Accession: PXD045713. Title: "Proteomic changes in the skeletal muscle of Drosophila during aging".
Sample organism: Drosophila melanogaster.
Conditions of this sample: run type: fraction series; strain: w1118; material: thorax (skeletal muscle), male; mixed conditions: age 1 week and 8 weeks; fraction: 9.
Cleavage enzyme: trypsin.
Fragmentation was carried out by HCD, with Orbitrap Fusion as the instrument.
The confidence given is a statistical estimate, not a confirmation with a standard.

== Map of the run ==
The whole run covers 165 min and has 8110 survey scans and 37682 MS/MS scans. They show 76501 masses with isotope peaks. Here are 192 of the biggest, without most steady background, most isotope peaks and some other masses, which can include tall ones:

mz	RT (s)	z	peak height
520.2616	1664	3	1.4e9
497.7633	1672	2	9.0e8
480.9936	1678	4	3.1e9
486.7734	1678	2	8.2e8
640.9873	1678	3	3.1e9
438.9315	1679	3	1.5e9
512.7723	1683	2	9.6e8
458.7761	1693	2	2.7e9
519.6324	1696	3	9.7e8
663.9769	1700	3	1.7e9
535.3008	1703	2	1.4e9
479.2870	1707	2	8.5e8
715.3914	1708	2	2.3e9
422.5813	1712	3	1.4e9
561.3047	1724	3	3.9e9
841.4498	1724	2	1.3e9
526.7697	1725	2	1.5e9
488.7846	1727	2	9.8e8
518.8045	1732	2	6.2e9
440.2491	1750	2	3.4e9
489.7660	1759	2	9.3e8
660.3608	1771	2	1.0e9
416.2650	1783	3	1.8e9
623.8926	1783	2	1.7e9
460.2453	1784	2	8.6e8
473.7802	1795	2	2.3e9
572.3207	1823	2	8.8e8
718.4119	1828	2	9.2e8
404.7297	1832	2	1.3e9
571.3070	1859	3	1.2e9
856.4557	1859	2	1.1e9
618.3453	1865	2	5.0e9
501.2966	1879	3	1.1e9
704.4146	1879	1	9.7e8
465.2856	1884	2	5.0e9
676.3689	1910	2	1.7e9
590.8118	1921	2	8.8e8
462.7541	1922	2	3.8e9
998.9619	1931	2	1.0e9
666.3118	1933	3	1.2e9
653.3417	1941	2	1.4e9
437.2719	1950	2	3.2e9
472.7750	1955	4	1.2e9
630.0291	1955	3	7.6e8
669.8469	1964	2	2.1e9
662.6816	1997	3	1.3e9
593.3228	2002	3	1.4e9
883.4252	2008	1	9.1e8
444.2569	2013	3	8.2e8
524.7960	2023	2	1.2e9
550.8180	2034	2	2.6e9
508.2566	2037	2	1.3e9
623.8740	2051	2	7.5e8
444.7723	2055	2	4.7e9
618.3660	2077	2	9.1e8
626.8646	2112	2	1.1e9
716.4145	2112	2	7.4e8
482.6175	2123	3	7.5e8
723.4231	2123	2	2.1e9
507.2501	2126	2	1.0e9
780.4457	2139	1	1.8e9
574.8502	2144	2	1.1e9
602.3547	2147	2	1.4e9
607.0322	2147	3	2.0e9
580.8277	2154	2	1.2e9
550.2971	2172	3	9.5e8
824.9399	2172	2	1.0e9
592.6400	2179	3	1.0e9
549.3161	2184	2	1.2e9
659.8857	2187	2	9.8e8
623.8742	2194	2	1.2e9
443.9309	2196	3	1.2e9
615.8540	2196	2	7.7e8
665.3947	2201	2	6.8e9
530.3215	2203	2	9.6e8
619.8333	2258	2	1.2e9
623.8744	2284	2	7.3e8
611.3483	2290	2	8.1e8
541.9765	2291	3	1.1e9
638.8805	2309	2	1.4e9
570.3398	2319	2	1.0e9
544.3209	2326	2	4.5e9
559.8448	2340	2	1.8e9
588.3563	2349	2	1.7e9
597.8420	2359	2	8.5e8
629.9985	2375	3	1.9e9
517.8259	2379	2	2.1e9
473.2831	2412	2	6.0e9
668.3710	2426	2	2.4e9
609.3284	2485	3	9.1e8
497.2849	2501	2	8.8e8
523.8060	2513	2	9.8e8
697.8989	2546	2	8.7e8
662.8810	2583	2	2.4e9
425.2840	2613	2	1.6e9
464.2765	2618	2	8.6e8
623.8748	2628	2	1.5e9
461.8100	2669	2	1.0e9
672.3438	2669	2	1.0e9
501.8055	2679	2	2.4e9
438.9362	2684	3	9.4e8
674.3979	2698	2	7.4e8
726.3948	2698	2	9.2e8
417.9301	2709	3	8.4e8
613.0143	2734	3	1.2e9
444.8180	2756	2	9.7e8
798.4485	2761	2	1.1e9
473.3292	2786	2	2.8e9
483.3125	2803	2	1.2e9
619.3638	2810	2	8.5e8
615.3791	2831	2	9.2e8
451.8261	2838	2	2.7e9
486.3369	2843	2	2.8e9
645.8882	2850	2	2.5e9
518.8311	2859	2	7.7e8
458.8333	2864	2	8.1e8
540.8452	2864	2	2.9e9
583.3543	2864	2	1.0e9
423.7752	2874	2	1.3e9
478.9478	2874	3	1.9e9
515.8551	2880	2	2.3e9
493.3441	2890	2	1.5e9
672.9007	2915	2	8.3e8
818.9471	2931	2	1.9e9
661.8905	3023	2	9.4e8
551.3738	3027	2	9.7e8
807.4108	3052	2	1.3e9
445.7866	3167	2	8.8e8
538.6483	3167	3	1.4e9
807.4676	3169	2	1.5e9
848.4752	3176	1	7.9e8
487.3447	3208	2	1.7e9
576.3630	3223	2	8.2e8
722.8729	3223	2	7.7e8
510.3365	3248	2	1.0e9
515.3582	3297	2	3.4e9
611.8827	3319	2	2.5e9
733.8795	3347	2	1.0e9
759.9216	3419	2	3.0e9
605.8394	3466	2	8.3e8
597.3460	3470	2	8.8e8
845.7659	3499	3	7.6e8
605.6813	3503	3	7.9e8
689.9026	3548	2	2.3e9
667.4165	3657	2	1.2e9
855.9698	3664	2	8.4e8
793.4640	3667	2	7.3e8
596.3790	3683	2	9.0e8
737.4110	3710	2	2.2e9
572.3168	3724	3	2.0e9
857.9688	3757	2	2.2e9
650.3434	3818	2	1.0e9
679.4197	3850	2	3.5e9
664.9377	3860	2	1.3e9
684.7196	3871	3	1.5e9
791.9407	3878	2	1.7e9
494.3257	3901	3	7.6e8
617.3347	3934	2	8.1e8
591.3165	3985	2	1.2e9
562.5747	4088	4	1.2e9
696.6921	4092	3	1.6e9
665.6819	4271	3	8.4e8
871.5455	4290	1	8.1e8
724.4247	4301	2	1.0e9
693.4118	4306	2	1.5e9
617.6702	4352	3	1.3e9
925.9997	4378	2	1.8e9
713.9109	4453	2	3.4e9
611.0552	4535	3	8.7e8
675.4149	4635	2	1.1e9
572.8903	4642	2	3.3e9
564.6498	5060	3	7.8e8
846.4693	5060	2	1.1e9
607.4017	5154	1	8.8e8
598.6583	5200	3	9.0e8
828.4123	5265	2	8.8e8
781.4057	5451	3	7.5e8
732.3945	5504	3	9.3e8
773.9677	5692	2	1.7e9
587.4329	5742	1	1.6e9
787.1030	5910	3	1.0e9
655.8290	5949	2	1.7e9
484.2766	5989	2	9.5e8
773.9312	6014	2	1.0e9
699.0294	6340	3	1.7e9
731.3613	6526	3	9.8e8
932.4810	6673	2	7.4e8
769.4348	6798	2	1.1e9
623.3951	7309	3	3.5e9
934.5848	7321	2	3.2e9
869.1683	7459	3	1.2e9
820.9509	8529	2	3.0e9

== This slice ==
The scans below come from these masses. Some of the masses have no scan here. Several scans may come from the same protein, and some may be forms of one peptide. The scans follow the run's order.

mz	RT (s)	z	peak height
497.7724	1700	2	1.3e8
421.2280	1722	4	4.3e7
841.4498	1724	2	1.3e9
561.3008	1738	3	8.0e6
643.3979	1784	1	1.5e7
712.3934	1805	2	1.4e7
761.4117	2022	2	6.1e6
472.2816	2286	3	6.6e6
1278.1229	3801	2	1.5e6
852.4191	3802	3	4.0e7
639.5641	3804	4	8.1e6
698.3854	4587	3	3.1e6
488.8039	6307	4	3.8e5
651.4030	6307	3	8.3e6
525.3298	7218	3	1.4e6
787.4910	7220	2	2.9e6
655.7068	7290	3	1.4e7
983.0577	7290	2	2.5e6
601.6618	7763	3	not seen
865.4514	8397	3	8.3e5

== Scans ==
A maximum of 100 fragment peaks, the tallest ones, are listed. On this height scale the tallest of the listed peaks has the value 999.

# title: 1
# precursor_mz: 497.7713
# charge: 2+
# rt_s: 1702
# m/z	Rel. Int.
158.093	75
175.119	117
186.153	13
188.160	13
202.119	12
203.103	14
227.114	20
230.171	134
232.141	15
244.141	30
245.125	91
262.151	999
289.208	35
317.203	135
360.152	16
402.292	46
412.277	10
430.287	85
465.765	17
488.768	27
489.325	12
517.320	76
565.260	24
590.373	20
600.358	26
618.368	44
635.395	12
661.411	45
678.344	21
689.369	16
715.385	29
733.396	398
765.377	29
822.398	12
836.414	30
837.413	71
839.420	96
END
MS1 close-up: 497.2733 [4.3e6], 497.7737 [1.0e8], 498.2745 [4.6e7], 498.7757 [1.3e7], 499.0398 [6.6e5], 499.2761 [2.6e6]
Assignments: 158.09 y1-NH3+, 175.12 y1+, 230.17 cleaved tag, 244.14 y2-H2O+, 245.13 y2-NH3+, 262.15 y2+, 289.21 a1+, 317.20 b1+, 360.15 y3-NH3+, 402.29 a2+, 412.28 b2-H2O+, 430.29 b2+, 488.77 parent-H2O++, 489.33 a3+, 517.32 b3+, 565.26 y5+, 590.37 a4+, 600.36 b4-H2O+, 618.37 b4+, 678.34 y6+, 715.39 b5-H2O+, 733.40 b5+
ID: [TMT6plex]-SISTDSR
Match confidence: 99%
From: Trehalose transporter 1 (Tret1, A1Z8N1)

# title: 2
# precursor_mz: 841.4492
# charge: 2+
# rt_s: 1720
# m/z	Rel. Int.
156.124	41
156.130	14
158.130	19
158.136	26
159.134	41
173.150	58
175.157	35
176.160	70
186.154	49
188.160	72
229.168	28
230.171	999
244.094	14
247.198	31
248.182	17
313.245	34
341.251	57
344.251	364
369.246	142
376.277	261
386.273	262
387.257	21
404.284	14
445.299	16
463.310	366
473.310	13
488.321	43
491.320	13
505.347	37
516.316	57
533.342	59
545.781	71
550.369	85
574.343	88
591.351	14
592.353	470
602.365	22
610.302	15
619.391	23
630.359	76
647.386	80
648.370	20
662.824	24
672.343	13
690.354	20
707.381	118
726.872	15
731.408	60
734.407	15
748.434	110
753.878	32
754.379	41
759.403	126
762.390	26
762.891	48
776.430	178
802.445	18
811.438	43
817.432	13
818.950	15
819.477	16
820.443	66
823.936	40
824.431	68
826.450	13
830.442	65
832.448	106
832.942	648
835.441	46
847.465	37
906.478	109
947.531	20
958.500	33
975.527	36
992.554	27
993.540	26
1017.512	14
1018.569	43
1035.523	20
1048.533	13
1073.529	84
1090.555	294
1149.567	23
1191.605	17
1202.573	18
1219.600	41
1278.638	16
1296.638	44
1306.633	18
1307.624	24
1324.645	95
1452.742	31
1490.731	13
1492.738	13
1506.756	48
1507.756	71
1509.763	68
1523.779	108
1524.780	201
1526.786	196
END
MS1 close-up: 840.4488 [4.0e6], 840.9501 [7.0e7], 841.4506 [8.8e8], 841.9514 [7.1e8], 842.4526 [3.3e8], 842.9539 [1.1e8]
Assignments: 230.17 cleaved tag, 244.09 internal NE, 376.28 y1+, 386.27 b1+, 445.30 y2-H2O+, 463.31 y2+, 505.35 a2+, 516.32 b2-NH3+, 533.34 b2+, 545.78 b7++, 574.34 y3-H2O+, 592.35 y3+, 610.30 b8++, 619.39 a3+, 630.36 b3-NH3+, 647.39 b3+, 690.35 y4-NH3+, 707.38 y4+, 748.43 a4+, 759.40 b4-NH3+, 776.43 b4+, 817.43 y5-H2O+, 819.48 a5+, 830.44 b5-NH3+, 832.45 parent-H2O++, 832.94 parent-NH3++, 835.44 y5+, 847.47 b5+, 906.48 y6+, 947.53 a6+, 958.50 b6-NH3+, 975.53 b6+, 1017.51 y7-H2O+, 1035.52 y7+, 1073.53 b7-NH3+, 1090.56 b7+, 1149.57 y8+, 1191.61 a8+, 1202.57 b8-NH3+, 1219.60 b8+, 1278.64 a9+, 1296.64 y9+, 1306.63 b9+
ID: [TMT6plex]-RFNEAQDESK[TMT6plex]
Match confidence: 99%
From: ATP synthase subunit alpha, mitochondrial (blw, P35381)

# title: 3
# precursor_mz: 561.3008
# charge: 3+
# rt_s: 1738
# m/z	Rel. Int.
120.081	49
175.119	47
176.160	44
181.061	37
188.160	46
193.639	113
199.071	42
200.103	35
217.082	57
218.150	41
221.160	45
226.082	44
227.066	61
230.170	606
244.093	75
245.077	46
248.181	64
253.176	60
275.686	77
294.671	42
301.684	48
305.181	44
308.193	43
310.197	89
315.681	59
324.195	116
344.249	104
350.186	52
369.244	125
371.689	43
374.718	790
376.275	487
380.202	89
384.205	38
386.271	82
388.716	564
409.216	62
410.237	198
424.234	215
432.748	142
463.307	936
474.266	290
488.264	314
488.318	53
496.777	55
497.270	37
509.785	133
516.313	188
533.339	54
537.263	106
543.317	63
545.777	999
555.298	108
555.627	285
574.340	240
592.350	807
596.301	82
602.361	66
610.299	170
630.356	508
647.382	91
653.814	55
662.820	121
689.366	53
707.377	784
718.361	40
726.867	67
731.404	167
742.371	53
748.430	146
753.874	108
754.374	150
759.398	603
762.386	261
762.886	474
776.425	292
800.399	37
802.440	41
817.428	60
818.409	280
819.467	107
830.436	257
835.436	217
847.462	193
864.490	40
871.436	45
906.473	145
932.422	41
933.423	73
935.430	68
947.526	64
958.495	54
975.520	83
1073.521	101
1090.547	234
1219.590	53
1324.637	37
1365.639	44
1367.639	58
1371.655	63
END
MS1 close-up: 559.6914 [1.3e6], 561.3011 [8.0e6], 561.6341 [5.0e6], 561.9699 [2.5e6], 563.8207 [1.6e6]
Same neutral mass as scan 2, in a different charge state and at about the same time. Recurring here: that scan's b8+, b8++, y1+, y2+, y3+, y4+, y5+ and y6+.
Assignments: 120.08 imm F, 193.64 b1++, 199.07 internal ES-H2O, 200.10 internal AQ, 217.08 internal ES, 226.08 internal NE-H2O, 227.07 internal DE-H2O, 230.17 cleaved tag, 244.09 internal NE, 245.08 internal DE, 315.68 b3-NH3++, 324.20 b3++, 376.28 y1+, 380.20 b4-NH3++, 386.27 b1+, 388.72 b4++, 409.22 y5-H2O++, 424.23 b5++, 463.31 y2+, 488.26 b6++, 516.31 b2-NH3+, 533.34 b2+, 537.26 b7-NH3++, 545.78 b7++, 555.30 parent-H2O+++, 555.63 parent-NH3+++, 574.34 y3-H2O+, 592.35 y3+, 610.30 b8++, 630.36 b3-NH3+, 647.38 b3+, 653.81 b9++, 689.37 y4-H2O+, 707.38 y4+, 748.43 a4+, 759.40 b4-NH3+, 776.43 b4+, 817.43 y5-H2O+, 818.41 y5-NH3+, 819.47 a5+, 830.44 b5-NH3+, 835.44 y5+, 847.46 b5+, 906.47 y6+, 947.53 a6+, 958.50 b6-NH3+, 975.52 b6+, 1073.52 b7-NH3+, 1090.55 b7+, 1219.59 b8+
ID: [TMT6plex]-RFNEAQDESK[TMT6plex]
Match confidence: 99%
From: ATP synthase subunit alpha, mitochondrial (blw, P35381)

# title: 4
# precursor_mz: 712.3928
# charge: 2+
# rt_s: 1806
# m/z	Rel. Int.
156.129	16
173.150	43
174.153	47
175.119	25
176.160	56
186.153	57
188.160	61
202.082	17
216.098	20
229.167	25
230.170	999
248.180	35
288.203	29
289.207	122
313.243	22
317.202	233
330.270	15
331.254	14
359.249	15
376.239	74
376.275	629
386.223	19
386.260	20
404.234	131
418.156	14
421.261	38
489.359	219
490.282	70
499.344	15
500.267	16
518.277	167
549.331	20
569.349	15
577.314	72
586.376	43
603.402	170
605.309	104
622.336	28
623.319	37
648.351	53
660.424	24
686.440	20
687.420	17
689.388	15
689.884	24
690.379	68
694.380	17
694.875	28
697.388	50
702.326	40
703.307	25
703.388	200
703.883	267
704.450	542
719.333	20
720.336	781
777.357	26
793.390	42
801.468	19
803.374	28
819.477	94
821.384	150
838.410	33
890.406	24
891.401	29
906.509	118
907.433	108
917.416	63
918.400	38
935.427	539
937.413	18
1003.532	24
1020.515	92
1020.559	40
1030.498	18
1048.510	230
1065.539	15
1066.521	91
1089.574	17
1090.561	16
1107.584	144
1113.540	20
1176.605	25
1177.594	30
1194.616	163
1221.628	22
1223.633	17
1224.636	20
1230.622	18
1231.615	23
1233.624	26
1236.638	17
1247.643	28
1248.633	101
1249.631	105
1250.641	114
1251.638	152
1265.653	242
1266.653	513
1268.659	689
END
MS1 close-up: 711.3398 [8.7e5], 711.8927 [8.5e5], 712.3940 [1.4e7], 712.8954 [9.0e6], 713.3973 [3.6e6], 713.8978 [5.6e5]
Assignments: 230.17 cleaved tag, 289.21 a1+, 317.20 b1+, 359.25 y1-NH3+, 376.28 y1+, 418.16 internal NSSE, 489.36 y2+, 490.28 a3+, 500.27 b3-H2O+, 518.28 b3+, 577.31 a4+, 586.38 y3-NH3+, 603.40 y3+, 605.31 b4+, 703.39 parent-H2O++, 703.88 parent-NH3++, 793.39 a6+, 801.47 y5-H2O+, 803.37 b6-H2O+, 819.48 y5+, 821.38 b6+, 906.51 y6+, 907.43 a7+, 917.42 b7-H2O+, 918.40 b7-NH3+, 935.43 b7+, 1020.52 a8+, 1030.50 b8-H2O+, 1048.51 b8+, 1089.57 y8-H2O+, 1090.56 y8-NH3+, 1107.58 y8+
ID: [TMT6plex]-SNSSESNLK[TMT6plex]
Match confidence: 50%

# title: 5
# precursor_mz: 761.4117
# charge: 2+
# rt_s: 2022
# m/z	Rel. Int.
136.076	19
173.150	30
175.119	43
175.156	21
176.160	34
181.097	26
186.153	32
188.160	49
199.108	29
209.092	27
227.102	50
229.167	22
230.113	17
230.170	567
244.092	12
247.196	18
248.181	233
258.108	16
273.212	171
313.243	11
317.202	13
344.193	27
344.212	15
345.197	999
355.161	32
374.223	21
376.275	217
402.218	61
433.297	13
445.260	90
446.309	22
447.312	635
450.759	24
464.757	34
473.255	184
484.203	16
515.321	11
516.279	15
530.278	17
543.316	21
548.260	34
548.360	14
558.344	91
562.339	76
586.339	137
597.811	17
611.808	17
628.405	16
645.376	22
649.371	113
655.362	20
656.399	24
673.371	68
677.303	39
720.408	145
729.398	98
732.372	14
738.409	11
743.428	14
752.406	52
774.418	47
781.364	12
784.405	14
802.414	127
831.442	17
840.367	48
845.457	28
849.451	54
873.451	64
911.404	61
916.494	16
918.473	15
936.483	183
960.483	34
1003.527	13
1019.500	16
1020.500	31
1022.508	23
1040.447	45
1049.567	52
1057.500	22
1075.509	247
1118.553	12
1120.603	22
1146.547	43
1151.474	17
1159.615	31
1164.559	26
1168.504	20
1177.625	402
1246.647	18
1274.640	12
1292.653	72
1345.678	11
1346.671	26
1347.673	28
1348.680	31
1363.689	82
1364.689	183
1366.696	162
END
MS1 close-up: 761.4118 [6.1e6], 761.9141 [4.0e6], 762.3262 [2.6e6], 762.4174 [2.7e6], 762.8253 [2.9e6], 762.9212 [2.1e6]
Assignments: 230.17 cleaved tag, 317.20 a1+, 345.20 b1+, 374.22 a2+, 376.28 y1+, 402.22 b2+, 445.26 a3+, 447.31 y2+, 473.26 b3+, 516.28 y8-H2O++, 558.34 a4+, 562.34 y3+, 586.34 b4+, 645.38 a5+, 649.37 y4+, 655.36 b5-H2O+, 673.37 b5+, 720.41 y5+, 752.41 parent-H2O++, 774.42 a6+, 784.41 b6-H2O+, 802.41 b6+, 831.44 y6-H2O+, 845.46 a7+, 849.45 y6+, 873.45 b7+, 918.47 y7-H2O+, 936.48 y7+, 960.48 b8+, 1049.57 y8+, 1057.50 b9-H2O+, 1075.51 b9+, 1118.55 a10+, 1120.60 y9+, 1146.55 b10+, 1159.62 y10-H2O+, 1177.63 y10+
ID: [TMT6plex]-DGAISEASDAK[TMT6plex]
Match confidence: 99%
From: ATP synthase subunit alpha, mitochondrial (blw, P35381)

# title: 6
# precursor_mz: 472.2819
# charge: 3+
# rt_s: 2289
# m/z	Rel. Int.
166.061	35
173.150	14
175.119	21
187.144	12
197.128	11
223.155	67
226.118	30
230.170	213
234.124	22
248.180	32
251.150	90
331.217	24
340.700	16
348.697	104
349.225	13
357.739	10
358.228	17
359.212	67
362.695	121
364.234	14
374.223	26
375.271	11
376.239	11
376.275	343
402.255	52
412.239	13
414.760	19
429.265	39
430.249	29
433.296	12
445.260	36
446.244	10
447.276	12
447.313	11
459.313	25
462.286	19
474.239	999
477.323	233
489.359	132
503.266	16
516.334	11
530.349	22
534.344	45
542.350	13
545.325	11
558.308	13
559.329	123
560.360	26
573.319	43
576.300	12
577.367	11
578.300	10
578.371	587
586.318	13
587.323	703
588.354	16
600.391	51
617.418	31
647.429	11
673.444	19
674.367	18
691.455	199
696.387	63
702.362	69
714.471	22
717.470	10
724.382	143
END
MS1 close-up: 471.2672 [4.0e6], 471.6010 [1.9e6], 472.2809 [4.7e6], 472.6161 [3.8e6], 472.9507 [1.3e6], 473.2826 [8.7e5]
Assignments: 223.16 internal IH-CO, 230.17 cleaved tag, 251.15 internal IH, 331.22 a1+, 359.21 b1+, 362.70 b4++, 364.23 internal IHI, 376.28 y1+, 414.76 y5++, 446.24 a2+, 459.31 y2-H2O+, 474.24 b2+, 477.32 y2+, 559.33 a3+, 560.36 y3-H2O+, 578.37 y3+, 587.32 b3+, 673.44 y4-H2O+, 691.46 y4+, 696.39 a4+, 724.38 b4+
ID: [TMT6plex]-EDIHITTK[TMT6plex]
Match confidence: 99%
From: BcDNA.GH10614 (Ar3, Q9Y112)

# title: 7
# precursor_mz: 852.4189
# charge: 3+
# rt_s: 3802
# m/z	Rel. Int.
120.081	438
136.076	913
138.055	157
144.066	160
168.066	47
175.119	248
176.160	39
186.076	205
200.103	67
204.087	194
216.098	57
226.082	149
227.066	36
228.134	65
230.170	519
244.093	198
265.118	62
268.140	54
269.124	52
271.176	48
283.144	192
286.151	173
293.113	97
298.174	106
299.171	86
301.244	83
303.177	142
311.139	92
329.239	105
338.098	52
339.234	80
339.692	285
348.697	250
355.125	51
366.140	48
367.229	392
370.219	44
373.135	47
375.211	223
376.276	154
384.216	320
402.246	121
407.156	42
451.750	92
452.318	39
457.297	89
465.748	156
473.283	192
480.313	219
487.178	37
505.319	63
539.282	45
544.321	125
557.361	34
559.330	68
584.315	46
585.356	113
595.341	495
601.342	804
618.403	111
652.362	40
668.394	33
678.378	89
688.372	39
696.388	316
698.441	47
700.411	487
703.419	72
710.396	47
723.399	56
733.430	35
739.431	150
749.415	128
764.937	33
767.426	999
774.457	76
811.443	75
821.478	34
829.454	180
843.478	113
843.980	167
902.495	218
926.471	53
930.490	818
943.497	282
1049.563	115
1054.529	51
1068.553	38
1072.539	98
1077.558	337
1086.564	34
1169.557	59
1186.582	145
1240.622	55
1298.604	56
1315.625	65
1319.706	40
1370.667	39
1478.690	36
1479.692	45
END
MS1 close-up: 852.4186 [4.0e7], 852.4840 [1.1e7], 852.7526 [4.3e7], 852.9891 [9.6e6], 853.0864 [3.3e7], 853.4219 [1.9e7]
Assignments: 120.08 imm F, 136.08 imm Y, 175.12 y1+, 200.10 internal GAA, 216.10 internal EN-CO, 226.08 internal EN-H2O, 228.13 internal VQ, 230.17 cleaved tag, 244.09 internal EN, 265.12 internal YE-CO, 283.14 internal YF-CO, 286.15 y2-NH3+, 293.11 internal YE, 298.17 b3++, 299.17 internal AVQ, 303.18 y2+, 311.14 internal YF, 339.23 a1+, 339.69 b4-H2O++, 348.70 b4++, 355.13 internal ENE-H2O, 367.23 b1+, 373.14 internal ENE, 375.21 b5-H2O++, 384.22 b5++, 402.25 y3+, 407.16 internal YEN, 452.32 a2+, 465.75 b6++, 473.28 y4+, 480.31 b2+, 487.18 internal ENEN, 539.28 b7++, 544.32 y5+, 584.32 y6-NH3+, 595.34 b3+, 601.34 y6+, 668.39 a4+, 678.38 b4-H2O+, 696.39 b4+, 700.41 y7+, 739.43 a5+, 749.42 b5-H2O+, 767.43 b5+, 811.44 y8-H2O+, 829.45 y8+, 902.50 a6+, 926.47 y9-NH3+, 930.49 b6+, 943.50 y9+, 1049.56 a7+, 1054.53 y10-H2O+, 1072.54 y10+, 1077.56 b7+, 1169.56 y11-NH3+, 1186.58 y11+, 1240.62 b8+, 1298.60 y12-NH3+, 1315.63 y12+, 1478.69 y13+, 1479.69 y13+ isotope
ID: [TMT6plex]-HIDTAYFYENENEVGAAVQR
Match confidence: 99%
From: BcDNA.GH10614 (Ar3, Q9Y112)

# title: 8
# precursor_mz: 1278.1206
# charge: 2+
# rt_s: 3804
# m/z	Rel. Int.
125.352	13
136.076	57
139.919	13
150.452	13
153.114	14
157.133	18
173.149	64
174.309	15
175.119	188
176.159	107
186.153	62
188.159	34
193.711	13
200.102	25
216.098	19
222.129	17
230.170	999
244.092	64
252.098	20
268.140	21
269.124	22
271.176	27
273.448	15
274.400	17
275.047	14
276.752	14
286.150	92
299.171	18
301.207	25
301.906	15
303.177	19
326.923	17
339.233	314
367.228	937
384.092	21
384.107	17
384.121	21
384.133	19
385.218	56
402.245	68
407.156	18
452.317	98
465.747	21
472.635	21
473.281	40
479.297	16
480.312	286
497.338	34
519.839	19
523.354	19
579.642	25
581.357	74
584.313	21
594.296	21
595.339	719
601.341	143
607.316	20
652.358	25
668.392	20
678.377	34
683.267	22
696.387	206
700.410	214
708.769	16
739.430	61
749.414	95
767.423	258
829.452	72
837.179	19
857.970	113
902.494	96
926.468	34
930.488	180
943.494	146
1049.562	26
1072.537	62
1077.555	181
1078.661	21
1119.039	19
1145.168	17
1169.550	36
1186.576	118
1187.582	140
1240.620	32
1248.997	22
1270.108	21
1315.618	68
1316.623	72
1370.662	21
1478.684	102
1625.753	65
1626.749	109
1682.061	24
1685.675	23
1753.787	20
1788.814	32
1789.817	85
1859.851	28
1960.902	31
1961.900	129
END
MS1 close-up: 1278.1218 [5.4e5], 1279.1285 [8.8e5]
Same neutral mass as scan 7, at another charge and at about the same time. The peaks in common include scan 7's y6+, y7+, y8+, y9+, y10+, y11+, y12+ and y13+.
Assignments: 136.08 imm Y, 175.12 y1+, 200.10 internal GAA, 216.10 internal EN-CO, 230.17 cleaved tag, 244.09 internal EN, 286.15 y2-NH3+, 299.17 internal AVQ, 303.18 y2+, 339.23 a1+, 367.23 b1+, 385.22 y3-NH3+, 402.25 y3+, 407.16 internal YEN, 452.32 a2+, 473.28 y4+, 480.31 b2+, 584.31 y6-NH3+, 595.34 b3+, 601.34 y6+, 668.39 a4+, 678.38 b4-H2O+, 696.39 b4+, 700.41 y7+, 739.43 a5+, 749.41 b5-H2O+, 767.42 b5+, 829.45 y8+, 902.49 a6+, 926.47 y9-NH3+, 930.49 b6+, 943.49 y9+, 1049.56 a7+, 1072.54 y10+, 1077.56 b7+, 1169.55 y11-NH3+, 1186.58 y11+, 1187.58 y11+ isotope, 1240.62 b8+, 1315.62 y12+, 1316.62 y12+ isotope, 1478.68 y13+, 1625.75 y14+, 1626.75 y14+ isotope, 1788.81 y15+, 1859.85 y16+, 1960.90 y17+
ID: [TMT6plex]-HIDTAYFYENENEVGAAVQR
Match confidence: 99%
From: BcDNA.GH10614 (Ar3, Q9Y112)

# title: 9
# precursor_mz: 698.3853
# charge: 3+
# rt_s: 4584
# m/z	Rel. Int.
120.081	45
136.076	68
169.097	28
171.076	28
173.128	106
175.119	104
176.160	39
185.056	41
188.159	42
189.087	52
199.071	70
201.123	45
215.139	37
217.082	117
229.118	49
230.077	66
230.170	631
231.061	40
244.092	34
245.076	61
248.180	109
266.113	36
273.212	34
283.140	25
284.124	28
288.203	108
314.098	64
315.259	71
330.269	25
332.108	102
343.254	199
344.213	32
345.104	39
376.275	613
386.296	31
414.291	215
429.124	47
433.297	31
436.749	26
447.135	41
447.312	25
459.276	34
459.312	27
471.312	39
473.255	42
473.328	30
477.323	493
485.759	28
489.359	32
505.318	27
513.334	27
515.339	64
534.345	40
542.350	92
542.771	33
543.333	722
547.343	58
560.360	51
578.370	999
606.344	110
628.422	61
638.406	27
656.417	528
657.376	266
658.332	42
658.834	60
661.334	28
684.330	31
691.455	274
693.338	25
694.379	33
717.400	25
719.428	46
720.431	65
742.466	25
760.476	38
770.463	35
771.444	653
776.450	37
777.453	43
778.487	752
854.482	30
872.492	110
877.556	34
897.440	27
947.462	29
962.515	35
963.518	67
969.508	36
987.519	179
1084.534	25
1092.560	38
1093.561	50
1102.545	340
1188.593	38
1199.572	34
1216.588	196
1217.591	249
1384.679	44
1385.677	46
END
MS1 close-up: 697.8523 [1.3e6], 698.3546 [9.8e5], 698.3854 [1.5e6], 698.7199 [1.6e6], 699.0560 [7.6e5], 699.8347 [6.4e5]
Assignments: 173.13 internal SI-CO, 189.09 internal DT-CO, 199.07 internal DT-H2O, 201.12 internal SI, 215.14 internal IT, 217.08 internal DT, 229.12 internal ID, 230.08 internal DN, 230.17 cleaved tag, 231.06 internal DD, 314.10 internal DTD-H2O, 315.26 a1+, 332.11 internal DTD, 343.25 b1+, 345.10 internal DDN, 376.28 y1+, 386.30 a2+, 414.29 b2+, 447.14 internal DTDD, 459.31 y2-H2O+, 477.32 y2+, 515.34 a3+, 543.33 b3+, 560.36 y3-H2O+, 578.37 y3+, 628.42 a4+, 638.41 b4-H2O+, 656.42 b4+, 691.46 y4+, 760.48 y5-H2O+, 771.44 b5+, 778.49 y5+, 854.48 b6-H2O+, 872.49 b6+, 877.56 y6+, 969.51 b7-H2O+, 987.52 b7+, 1084.53 b8-H2O+, 1102.55 b8+, 1188.59 a9+, 1199.57 b9-NH3+, 1216.59 b9+, 1217.59 b9+ isotope, 1384.68 b11-H2O+, 1385.68 b11-H2O+ isotope
ID: [TMT6plex]-LAEIDTDDNVSITTK[TMT6plex]
Match confidence: 99%
From: Receptor-mediated endocytosis protein 6 homolog (CG1657, Q9VZ08)

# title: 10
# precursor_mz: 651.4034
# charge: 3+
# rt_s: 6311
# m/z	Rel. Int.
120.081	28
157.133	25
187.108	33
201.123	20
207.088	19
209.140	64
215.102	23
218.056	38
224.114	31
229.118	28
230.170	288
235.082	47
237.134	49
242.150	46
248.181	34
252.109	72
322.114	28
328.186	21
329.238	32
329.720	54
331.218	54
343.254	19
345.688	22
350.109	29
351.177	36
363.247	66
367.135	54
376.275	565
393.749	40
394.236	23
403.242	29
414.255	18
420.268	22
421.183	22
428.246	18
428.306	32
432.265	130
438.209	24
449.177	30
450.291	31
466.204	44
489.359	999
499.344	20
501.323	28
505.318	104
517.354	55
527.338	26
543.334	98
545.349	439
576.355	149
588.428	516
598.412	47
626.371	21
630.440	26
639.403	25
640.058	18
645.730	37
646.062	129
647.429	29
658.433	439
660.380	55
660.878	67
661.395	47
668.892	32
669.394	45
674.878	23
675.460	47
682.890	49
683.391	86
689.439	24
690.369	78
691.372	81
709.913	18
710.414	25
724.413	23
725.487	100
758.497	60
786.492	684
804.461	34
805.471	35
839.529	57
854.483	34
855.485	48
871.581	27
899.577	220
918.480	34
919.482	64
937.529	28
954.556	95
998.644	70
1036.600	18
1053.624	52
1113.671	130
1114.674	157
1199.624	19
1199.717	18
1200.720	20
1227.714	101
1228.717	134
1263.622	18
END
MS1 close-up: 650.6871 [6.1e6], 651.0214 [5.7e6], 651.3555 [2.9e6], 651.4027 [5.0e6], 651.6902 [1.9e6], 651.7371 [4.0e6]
Assignments: 187.11 internal VD-CO, 209.14 internal HV-CO, 215.10 internal VD, 224.11 internal NH-CO, 230.17 cleaved tag, 237.13 internal HV, 242.15 internal LQ, 252.11 internal NH, 328.19 internal IVD, 331.22 b1+, 351.18 internal NHV, 363.25 y4++, 367.14 internal DNH, 376.28 y1+, 414.26 b2-H2O+, 420.27 y5++, 432.27 b2+, 466.20 internal VDNH, 489.36 y2+, 517.35 a3+, 527.34 b3-H2O+, 545.35 b3+, 588.43 y3+, 630.44 a4+, 645.73 parent-NH3+++, 658.43 b4+, 682.89 b10++, 725.49 y4+, 758.50 a5+, 786.49 b5+, 839.53 y5+, 871.58 a6+, 899.58 b6+, 937.53 y6-NH3+, 954.56 y6+, 998.64 b7+, 1036.60 y7-NH3+, 1053.62 y7+, 1113.67 b8+, 1114.67 b8+ isotope, 1199.72 a9+, 1200.72 a9+ isotope, 1227.71 b9+, 1228.72 b9+ isotope
ID: [TMT6plex]-TTLLQIVDNHVIK[TMT6plex]
Match confidence: 99%
From: Large ribosomal subunit protein uL3m (mRpL3, Q9VXQ0)
Probable second peptide in the scan: [TMT6plex]-VVDM[Oxidation]IDVEDIAEK[TMT6plex] [z=3] - 428.31 b2+, 505.32 y2+, 543.33 b3+, 576.36 y3+, 689.44 y4+, 690.37 b4+, 804.46 y5+, 918.48 b6+

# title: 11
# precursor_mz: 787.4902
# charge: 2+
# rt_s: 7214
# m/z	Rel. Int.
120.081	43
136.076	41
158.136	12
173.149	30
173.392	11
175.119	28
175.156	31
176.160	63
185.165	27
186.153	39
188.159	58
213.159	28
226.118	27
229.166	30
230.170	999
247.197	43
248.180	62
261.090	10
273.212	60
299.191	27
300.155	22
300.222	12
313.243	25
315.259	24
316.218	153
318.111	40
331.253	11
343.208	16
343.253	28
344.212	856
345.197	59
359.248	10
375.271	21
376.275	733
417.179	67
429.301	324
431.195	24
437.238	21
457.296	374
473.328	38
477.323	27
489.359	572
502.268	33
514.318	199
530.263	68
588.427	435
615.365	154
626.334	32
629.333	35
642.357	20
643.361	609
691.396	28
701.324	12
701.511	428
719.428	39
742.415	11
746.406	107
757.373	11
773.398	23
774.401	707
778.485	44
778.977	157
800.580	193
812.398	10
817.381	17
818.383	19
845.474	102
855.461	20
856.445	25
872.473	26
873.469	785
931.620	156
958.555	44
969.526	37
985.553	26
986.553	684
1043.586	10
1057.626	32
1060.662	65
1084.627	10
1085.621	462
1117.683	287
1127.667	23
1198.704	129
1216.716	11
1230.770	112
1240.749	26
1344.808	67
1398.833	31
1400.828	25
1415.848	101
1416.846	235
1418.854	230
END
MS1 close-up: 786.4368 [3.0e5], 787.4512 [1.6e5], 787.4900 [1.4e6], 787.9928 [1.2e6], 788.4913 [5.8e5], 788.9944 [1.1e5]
Assignments: 185.17 internal VL-CO, 213.16 internal VL, 230.17 cleaved tag, 261.09 internal EM, 300.16 internal IGE, 316.22 a1+, 318.11 internal GEM, 344.21 b1+, 359.25 y1-NH3+, 376.28 y1+, 417.18 internal GEMV, 429.30 a2+, 431.20 internal IGEM, 457.30 b2+, 489.36 y2+, 514.32 b3+, 588.43 y3+, 615.37 a4+, 626.33 b4-NH3+, 643.36 b4+, 701.51 y4+, 746.41 a5+, 757.37 b5-NH3+, 774.40 b5+, 778.49 parent-H2O++, 778.98 parent-NH3++, 800.58 y5+, 845.47 a6+, 855.46 b6-H2O+, 856.45 b6-NH3+, 873.47 b6+, 931.62 y6+, 958.56 a7+, 969.53 b7-NH3+, 986.55 b7+, 1057.63 a8+, 1060.66 y7+, 1085.62 b8+, 1117.68 y8+, 1198.70 b9+, 1230.77 y9+
ID: [TMT6plex]-NIGEMVLVLK[TMT6plex]
Match confidence: 99%
From: Coatomer subunit beta (betaCOP, P45437)

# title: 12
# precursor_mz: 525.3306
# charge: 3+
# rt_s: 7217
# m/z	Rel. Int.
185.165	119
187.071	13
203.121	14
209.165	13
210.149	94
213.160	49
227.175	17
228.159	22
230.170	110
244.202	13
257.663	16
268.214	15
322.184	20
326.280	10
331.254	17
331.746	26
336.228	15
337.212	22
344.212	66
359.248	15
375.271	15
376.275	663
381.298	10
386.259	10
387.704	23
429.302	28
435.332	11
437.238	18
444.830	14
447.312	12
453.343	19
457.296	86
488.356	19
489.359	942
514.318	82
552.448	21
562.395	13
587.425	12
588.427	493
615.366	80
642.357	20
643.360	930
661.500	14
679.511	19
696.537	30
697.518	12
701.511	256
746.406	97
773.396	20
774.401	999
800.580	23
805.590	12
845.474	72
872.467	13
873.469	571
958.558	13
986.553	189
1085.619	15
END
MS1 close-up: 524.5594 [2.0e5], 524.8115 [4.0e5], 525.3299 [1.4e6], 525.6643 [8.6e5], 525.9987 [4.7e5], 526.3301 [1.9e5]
The same neutral mass as scan 11, at another charge and at about the same time. Shared peaks include that scan's b6+, b7+, b8+, y1+, y2+, y3+, y4+ and y5+.
Assignments: 185.17 internal VL-CO, 187.07 internal GE, 213.16 internal VL, 230.17 cleaved tag, 344.21 b1+, 359.25 y1-NH3+, 376.28 y1+, 429.30 a2+, 457.30 b2+, 489.36 y2+, 514.32 b3+, 588.43 y3+, 615.37 a4+, 643.36 b4+, 701.51 y4+, 746.41 a5+, 774.40 b5+, 800.58 y5+, 845.47 a6+, 873.47 b6+, 958.56 a7+, 986.55 b7+, 1085.62 b8+
ID: [TMT6plex]-NIGEMVLVLK[TMT6plex]
Match confidence: 99%
From: Coatomer subunit beta (betaCOP, P45437)

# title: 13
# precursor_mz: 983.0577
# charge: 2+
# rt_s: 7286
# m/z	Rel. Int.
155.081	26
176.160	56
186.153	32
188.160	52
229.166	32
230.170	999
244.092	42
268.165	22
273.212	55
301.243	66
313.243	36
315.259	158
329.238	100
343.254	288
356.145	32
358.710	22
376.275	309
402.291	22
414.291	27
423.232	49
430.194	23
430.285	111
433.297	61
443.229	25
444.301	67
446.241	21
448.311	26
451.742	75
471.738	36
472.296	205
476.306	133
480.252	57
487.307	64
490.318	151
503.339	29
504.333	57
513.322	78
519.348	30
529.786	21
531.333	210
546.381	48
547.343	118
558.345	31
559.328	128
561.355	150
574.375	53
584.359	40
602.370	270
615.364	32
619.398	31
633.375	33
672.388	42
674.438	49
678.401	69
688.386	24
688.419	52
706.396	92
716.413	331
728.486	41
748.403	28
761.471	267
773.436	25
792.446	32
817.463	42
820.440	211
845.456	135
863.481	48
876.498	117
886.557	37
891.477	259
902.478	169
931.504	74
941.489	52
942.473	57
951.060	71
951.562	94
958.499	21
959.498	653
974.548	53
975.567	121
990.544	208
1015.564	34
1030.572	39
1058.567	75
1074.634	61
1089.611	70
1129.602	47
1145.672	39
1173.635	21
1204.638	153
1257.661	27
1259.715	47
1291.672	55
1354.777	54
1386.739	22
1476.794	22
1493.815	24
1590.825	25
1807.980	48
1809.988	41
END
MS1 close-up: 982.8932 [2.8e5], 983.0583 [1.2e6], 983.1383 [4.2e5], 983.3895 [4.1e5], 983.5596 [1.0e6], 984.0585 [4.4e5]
Assignments: 230.17 cleaved tag, 315.26 a1+, 343.25 b1+, 376.28 y1+, 444.30 a2+, 472.30 b2+, 490.32 y2+, 531.33 a3+, 559.33 b3+, 561.36 y3+, 674.44 y4+, 678.40 a4+, 688.39 b4-H2O+, 706.40 b4+, 761.47 y5+, 792.45 a5+, 820.44 b5+, 863.48 a6+, 876.50 y6+, 891.48 b6+, 974.55 parent-NH3++, 975.57 y7+, 990.54 b7+, 1074.63 y8+, 1089.61 b8+, 1145.67 y9+, 1204.64 b9+, 1259.72 y10+, 1291.67 b10+, 1386.74 b11-H2O+, 1476.79 y12-NH3+, 1493.82 y12+
ID: [TMT6plex]-LESFNAVVDSLANK[TMT6plex]
Match confidence: 99%
From: RE09158p (ltl, Q86P15)

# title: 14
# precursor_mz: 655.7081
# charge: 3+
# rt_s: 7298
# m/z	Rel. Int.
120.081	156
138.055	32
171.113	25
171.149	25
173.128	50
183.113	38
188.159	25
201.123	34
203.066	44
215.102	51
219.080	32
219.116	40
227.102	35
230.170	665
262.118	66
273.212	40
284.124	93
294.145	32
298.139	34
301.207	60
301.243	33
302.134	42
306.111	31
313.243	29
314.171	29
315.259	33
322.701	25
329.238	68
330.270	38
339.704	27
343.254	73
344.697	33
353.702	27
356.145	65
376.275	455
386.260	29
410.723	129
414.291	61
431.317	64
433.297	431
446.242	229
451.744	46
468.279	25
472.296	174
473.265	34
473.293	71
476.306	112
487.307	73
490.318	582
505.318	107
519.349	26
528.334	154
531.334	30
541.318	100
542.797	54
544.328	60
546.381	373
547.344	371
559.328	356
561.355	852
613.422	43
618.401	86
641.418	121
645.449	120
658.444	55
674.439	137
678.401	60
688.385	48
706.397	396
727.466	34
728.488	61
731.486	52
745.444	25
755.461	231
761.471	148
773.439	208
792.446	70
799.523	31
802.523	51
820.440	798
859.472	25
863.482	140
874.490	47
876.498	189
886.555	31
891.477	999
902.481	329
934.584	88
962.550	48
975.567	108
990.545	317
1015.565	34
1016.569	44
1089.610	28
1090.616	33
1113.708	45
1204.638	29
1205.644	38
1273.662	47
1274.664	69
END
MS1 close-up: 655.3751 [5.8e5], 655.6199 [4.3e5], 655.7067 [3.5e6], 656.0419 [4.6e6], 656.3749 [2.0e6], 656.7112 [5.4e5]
Same neutral mass as scan 13, at another charge and at about the same time. Shared peaks include scan 13's b9+, y1+, y2+, y3+, y4+, y5+, y6+ and y7+.
Assignments: 120.08 imm F, 171.11 internal AV, 173.13 internal SL-CO, 183.11 internal SL-H2O, 201.12 internal SL, 203.07 internal DS, 215.10 internal VD, 230.17 cleaved tag, 262.12 internal FN, 284.12 internal VDS-H2O, 302.13 internal VDS, 314.17 internal VVD, 315.26 a1+, 343.25 b1+, 376.28 y1+, 472.30 b2+, 473.29 y2-NH3+, 490.32 y2+, 531.33 a3+, 541.32 b3-H2O+, 544.33 y3-NH3+, 559.33 b3+, 561.36 y3+, 674.44 y4+, 678.40 a4+, 688.39 b4-H2O+, 706.40 b4+, 761.47 y5+, 792.45 a5+, 820.44 b5+, 859.47 y6-NH3+, 863.48 a6+, 876.50 y6+, 891.48 b6+, 962.55 a7+, 975.57 y7+, 990.55 b7+, 1089.61 b8+, 1090.62 b8+ isotope, 1204.64 b9+, 1205.64 b9+ isotope, 1273.66 b10-H2O+, 1274.66 b10-H2O+ isotope
ID: [TMT6plex]-LESFNAVVDSLANK[TMT6plex]
Match confidence: 99%
From: RE09158p (ltl, Q86P15)
Probable second peptide in the scan: [TMT6plex]-VFAPEEISAM[Oxidation]VLGK[TMT6plex] [z=3] - 433.30 y2+, 476.31 b2+, 546.38 y3+, 547.34 b3+, 645.45 y4+, 773.44 b5+, 902.48 b6+, 1015.57 b7+

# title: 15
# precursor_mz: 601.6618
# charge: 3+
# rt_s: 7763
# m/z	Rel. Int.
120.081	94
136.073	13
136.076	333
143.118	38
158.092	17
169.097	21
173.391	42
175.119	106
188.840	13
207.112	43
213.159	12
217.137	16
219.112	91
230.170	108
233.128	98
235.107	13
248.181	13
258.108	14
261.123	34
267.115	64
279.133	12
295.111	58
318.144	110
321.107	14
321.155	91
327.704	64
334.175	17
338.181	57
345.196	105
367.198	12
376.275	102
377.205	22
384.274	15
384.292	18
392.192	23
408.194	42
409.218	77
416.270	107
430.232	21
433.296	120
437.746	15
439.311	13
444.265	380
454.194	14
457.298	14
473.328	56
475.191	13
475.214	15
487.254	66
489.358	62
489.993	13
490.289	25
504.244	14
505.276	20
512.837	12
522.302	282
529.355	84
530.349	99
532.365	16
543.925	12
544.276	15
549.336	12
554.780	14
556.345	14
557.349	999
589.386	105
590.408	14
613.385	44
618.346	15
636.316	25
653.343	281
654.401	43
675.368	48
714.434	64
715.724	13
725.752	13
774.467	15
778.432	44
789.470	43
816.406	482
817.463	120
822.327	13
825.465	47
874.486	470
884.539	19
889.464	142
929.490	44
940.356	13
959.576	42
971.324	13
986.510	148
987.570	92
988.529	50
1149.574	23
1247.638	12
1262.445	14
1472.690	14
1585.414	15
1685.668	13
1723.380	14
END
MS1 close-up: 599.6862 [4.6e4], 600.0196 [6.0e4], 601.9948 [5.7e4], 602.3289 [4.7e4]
Assignments: 136.08 imm Y, 158.09 y1-NH3+, 175.12 y1+, 207.11 internal AY-CO, 213.16 internal VL, 230.17 cleaved tag, 233.13 internal PY-CO, 235.11 internal AY, 261.12 internal PY, 267.12 internal YM-CO, 295.11 internal YM, 318.14 internal PYG, 321.16 y2-NH3+, 334.18 internal YGI, 338.18 y2+, 345.20 b1+, 392.19 y3-NH3+, 408.19 internal IYM, 409.22 y3+, 416.27 a2+, 444.27 b2+, 505.28 y4-NH3+, 522.30 y4+, 529.36 a3+, 557.35 b3+, 636.32 y5-NH3+, 653.34 y5+, 654.40 b4+, 789.47 a5+, 816.41 y6+, 817.46 b5+, 874.49 b6+, 929.49 y7+, 959.58 a7+, 986.51 y8+, 987.57 b7+, 1149.57 y9+
ID: [TMT6plex]-DVLPYGIYMLAYR
Match confidence: 99%
From: SD08189p (Dmel\CG5646, Q9VB24)

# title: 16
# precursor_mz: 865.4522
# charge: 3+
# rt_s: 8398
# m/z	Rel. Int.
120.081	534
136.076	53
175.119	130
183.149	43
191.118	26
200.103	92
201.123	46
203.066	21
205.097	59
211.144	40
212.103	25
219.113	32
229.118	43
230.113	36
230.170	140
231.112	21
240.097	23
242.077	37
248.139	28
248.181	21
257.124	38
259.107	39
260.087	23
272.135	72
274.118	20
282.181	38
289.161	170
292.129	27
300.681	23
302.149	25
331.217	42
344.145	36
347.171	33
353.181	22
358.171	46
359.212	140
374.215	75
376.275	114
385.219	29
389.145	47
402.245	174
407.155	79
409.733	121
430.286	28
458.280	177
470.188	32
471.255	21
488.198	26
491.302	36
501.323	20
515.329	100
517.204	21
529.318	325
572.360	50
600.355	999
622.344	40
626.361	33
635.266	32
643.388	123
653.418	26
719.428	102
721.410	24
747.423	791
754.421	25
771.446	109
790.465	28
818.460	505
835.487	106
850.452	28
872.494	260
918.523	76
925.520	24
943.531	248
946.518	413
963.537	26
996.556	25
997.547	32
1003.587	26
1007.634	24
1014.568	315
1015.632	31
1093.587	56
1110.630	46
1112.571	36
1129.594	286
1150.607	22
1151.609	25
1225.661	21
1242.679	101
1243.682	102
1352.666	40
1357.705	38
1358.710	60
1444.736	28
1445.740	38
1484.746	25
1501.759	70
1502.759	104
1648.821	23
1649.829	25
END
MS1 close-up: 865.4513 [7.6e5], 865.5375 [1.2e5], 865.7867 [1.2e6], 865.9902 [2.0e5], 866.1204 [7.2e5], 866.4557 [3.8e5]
Assignments: 120.08 imm F, 175.12 y1+, 191.12 internal AF-CO, 200.10 internal AQ, 201.12 internal DL-CO, 203.07 internal SD, 205.10 internal FG, 212.10 internal TQ-H2O, 219.11 internal AF, 229.12 internal DL, 230.11 internal TQ, 230.17 cleaved tag, 242.08 internal GSD-H2O, 257.12 internal QQ, 260.09 internal GSD, 272.14 y2-NH3+, 274.12 internal FGS-H2O, 289.16 y2+, 292.13 internal FGS, 331.22 a1+, 344.15 internal DLD, 347.17 internal FAQ, 358.17 internal TQQ, 359.21 b1+, 385.22 y3-NH3+, 402.25 y3+, 407.16 internal FGSD, 430.29 a2+, 458.28 b2+, 471.26 internal TQQL, 501.32 a3+, 515.33 y4+, 529.32 b3+, 572.36 a4+, 600.36 b4+, 626.36 y5-NH3+, 643.39 y5+, 719.43 a5+, 747.42 b5+, 754.42 y6-NH3+, 771.45 y6+, 790.47 a6+, 818.46 b6+, 872.49 y7+, 918.52 a7+, 925.52 y8-H2O+, 943.53 y8+, 946.52 b7+, 996.56 y9-H2O+, 997.55 y9-NH3+, 1014.57 y9+, 1093.59 b8+, 1112.57 y10-NH3+, 1129.59 y10+, 1150.61 b9+, 1151.61 b9+ isotope, 1225.66 y11-NH3+, 1242.68 y11+, 1243.68 y11+ isotope, 1352.67 b11+, 1357.71 y12+, 1358.71 y12+ isotope, 1444.74 y13+, 1445.74 y13+ isotope, 1501.76 y14+, 1502.76 y14+ isotope, 1648.82 y15+, 1649.83 y15+ isotope
ID: [TMT6plex]-EVAAFAQFGSDLDAATQQLLNR
Match confidence: 99%
From: ATP synthase subunit alpha, mitochondrial (blw, P35381)

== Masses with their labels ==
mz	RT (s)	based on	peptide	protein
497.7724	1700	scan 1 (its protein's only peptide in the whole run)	[TMT6plex]-SISTDSR	Tret1 (rests on one peptide)
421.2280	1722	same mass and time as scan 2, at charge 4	[TMT6plex]-RFNEAQDESK[TMT6plex]	blw
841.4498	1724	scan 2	[TMT6plex]-RFNEAQDESK[TMT6plex]	blw
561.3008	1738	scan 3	[TMT6plex]-RFNEAQDESK[TMT6plex]	blw
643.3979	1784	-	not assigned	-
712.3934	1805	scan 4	[TMT6plex]-SNSSESNLK[TMT6plex] (uncertain)	-
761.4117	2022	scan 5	[TMT6plex]-DGAISEASDAK[TMT6plex]	blw
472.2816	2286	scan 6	[TMT6plex]-EDIHITTK[TMT6plex]	Ar3
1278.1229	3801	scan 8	[TMT6plex]-HIDTAYFYENENEVGAAVQR	Ar3
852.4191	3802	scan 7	[TMT6plex]-HIDTAYFYENENEVGAAVQR	Ar3
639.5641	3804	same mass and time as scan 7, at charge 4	[TMT6plex]-HIDTAYFYENENEVGAAVQR	Ar3
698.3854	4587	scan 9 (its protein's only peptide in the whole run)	[TMT6plex]-LAEIDTDDNVSITTK[TMT6plex]	CG1657 (rests on one peptide)
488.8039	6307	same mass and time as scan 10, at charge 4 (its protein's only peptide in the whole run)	[TMT6plex]-TTLLQIVDNHVIK[TMT6plex]	mRpL3 (rests on one peptide)
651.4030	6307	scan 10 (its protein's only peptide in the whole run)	[TMT6plex]-TTLLQIVDNHVIK[TMT6plex]	mRpL3 (rests on one peptide)
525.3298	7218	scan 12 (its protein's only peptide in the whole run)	[TMT6plex]-NIGEMVLVLK[TMT6plex]	betaCOP (rests on one peptide)
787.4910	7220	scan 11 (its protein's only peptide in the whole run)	[TMT6plex]-NIGEMVLVLK[TMT6plex]	betaCOP (rests on one peptide)
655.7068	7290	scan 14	[TMT6plex]-LESFNAVVDSLANK[TMT6plex]	ltl
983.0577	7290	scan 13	[TMT6plex]-LESFNAVVDSLANK[TMT6plex]	ltl
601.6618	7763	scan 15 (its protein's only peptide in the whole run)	[TMT6plex]-DVLPYGIYMLAYR	SD08189p (Q9VB24) (rests on one peptide)
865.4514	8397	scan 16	[TMT6plex]-EVAAFAQFGSDLDAATQQLLNR	blw

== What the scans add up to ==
- Scans 2, 3, 5 and 16: 3 peptides of ATP synthase subunit alpha, mitochondrial (blw, P35381). These scans cover residues 230-239, 441-462 and 528-538 of its 552 residues.
- Scans 6, 7 and 8: 2 peptides of BcDNA.GH10614 (Ar3, Q9Y112). These scans cover residues 45-64 and 74-81 of its 316 residues.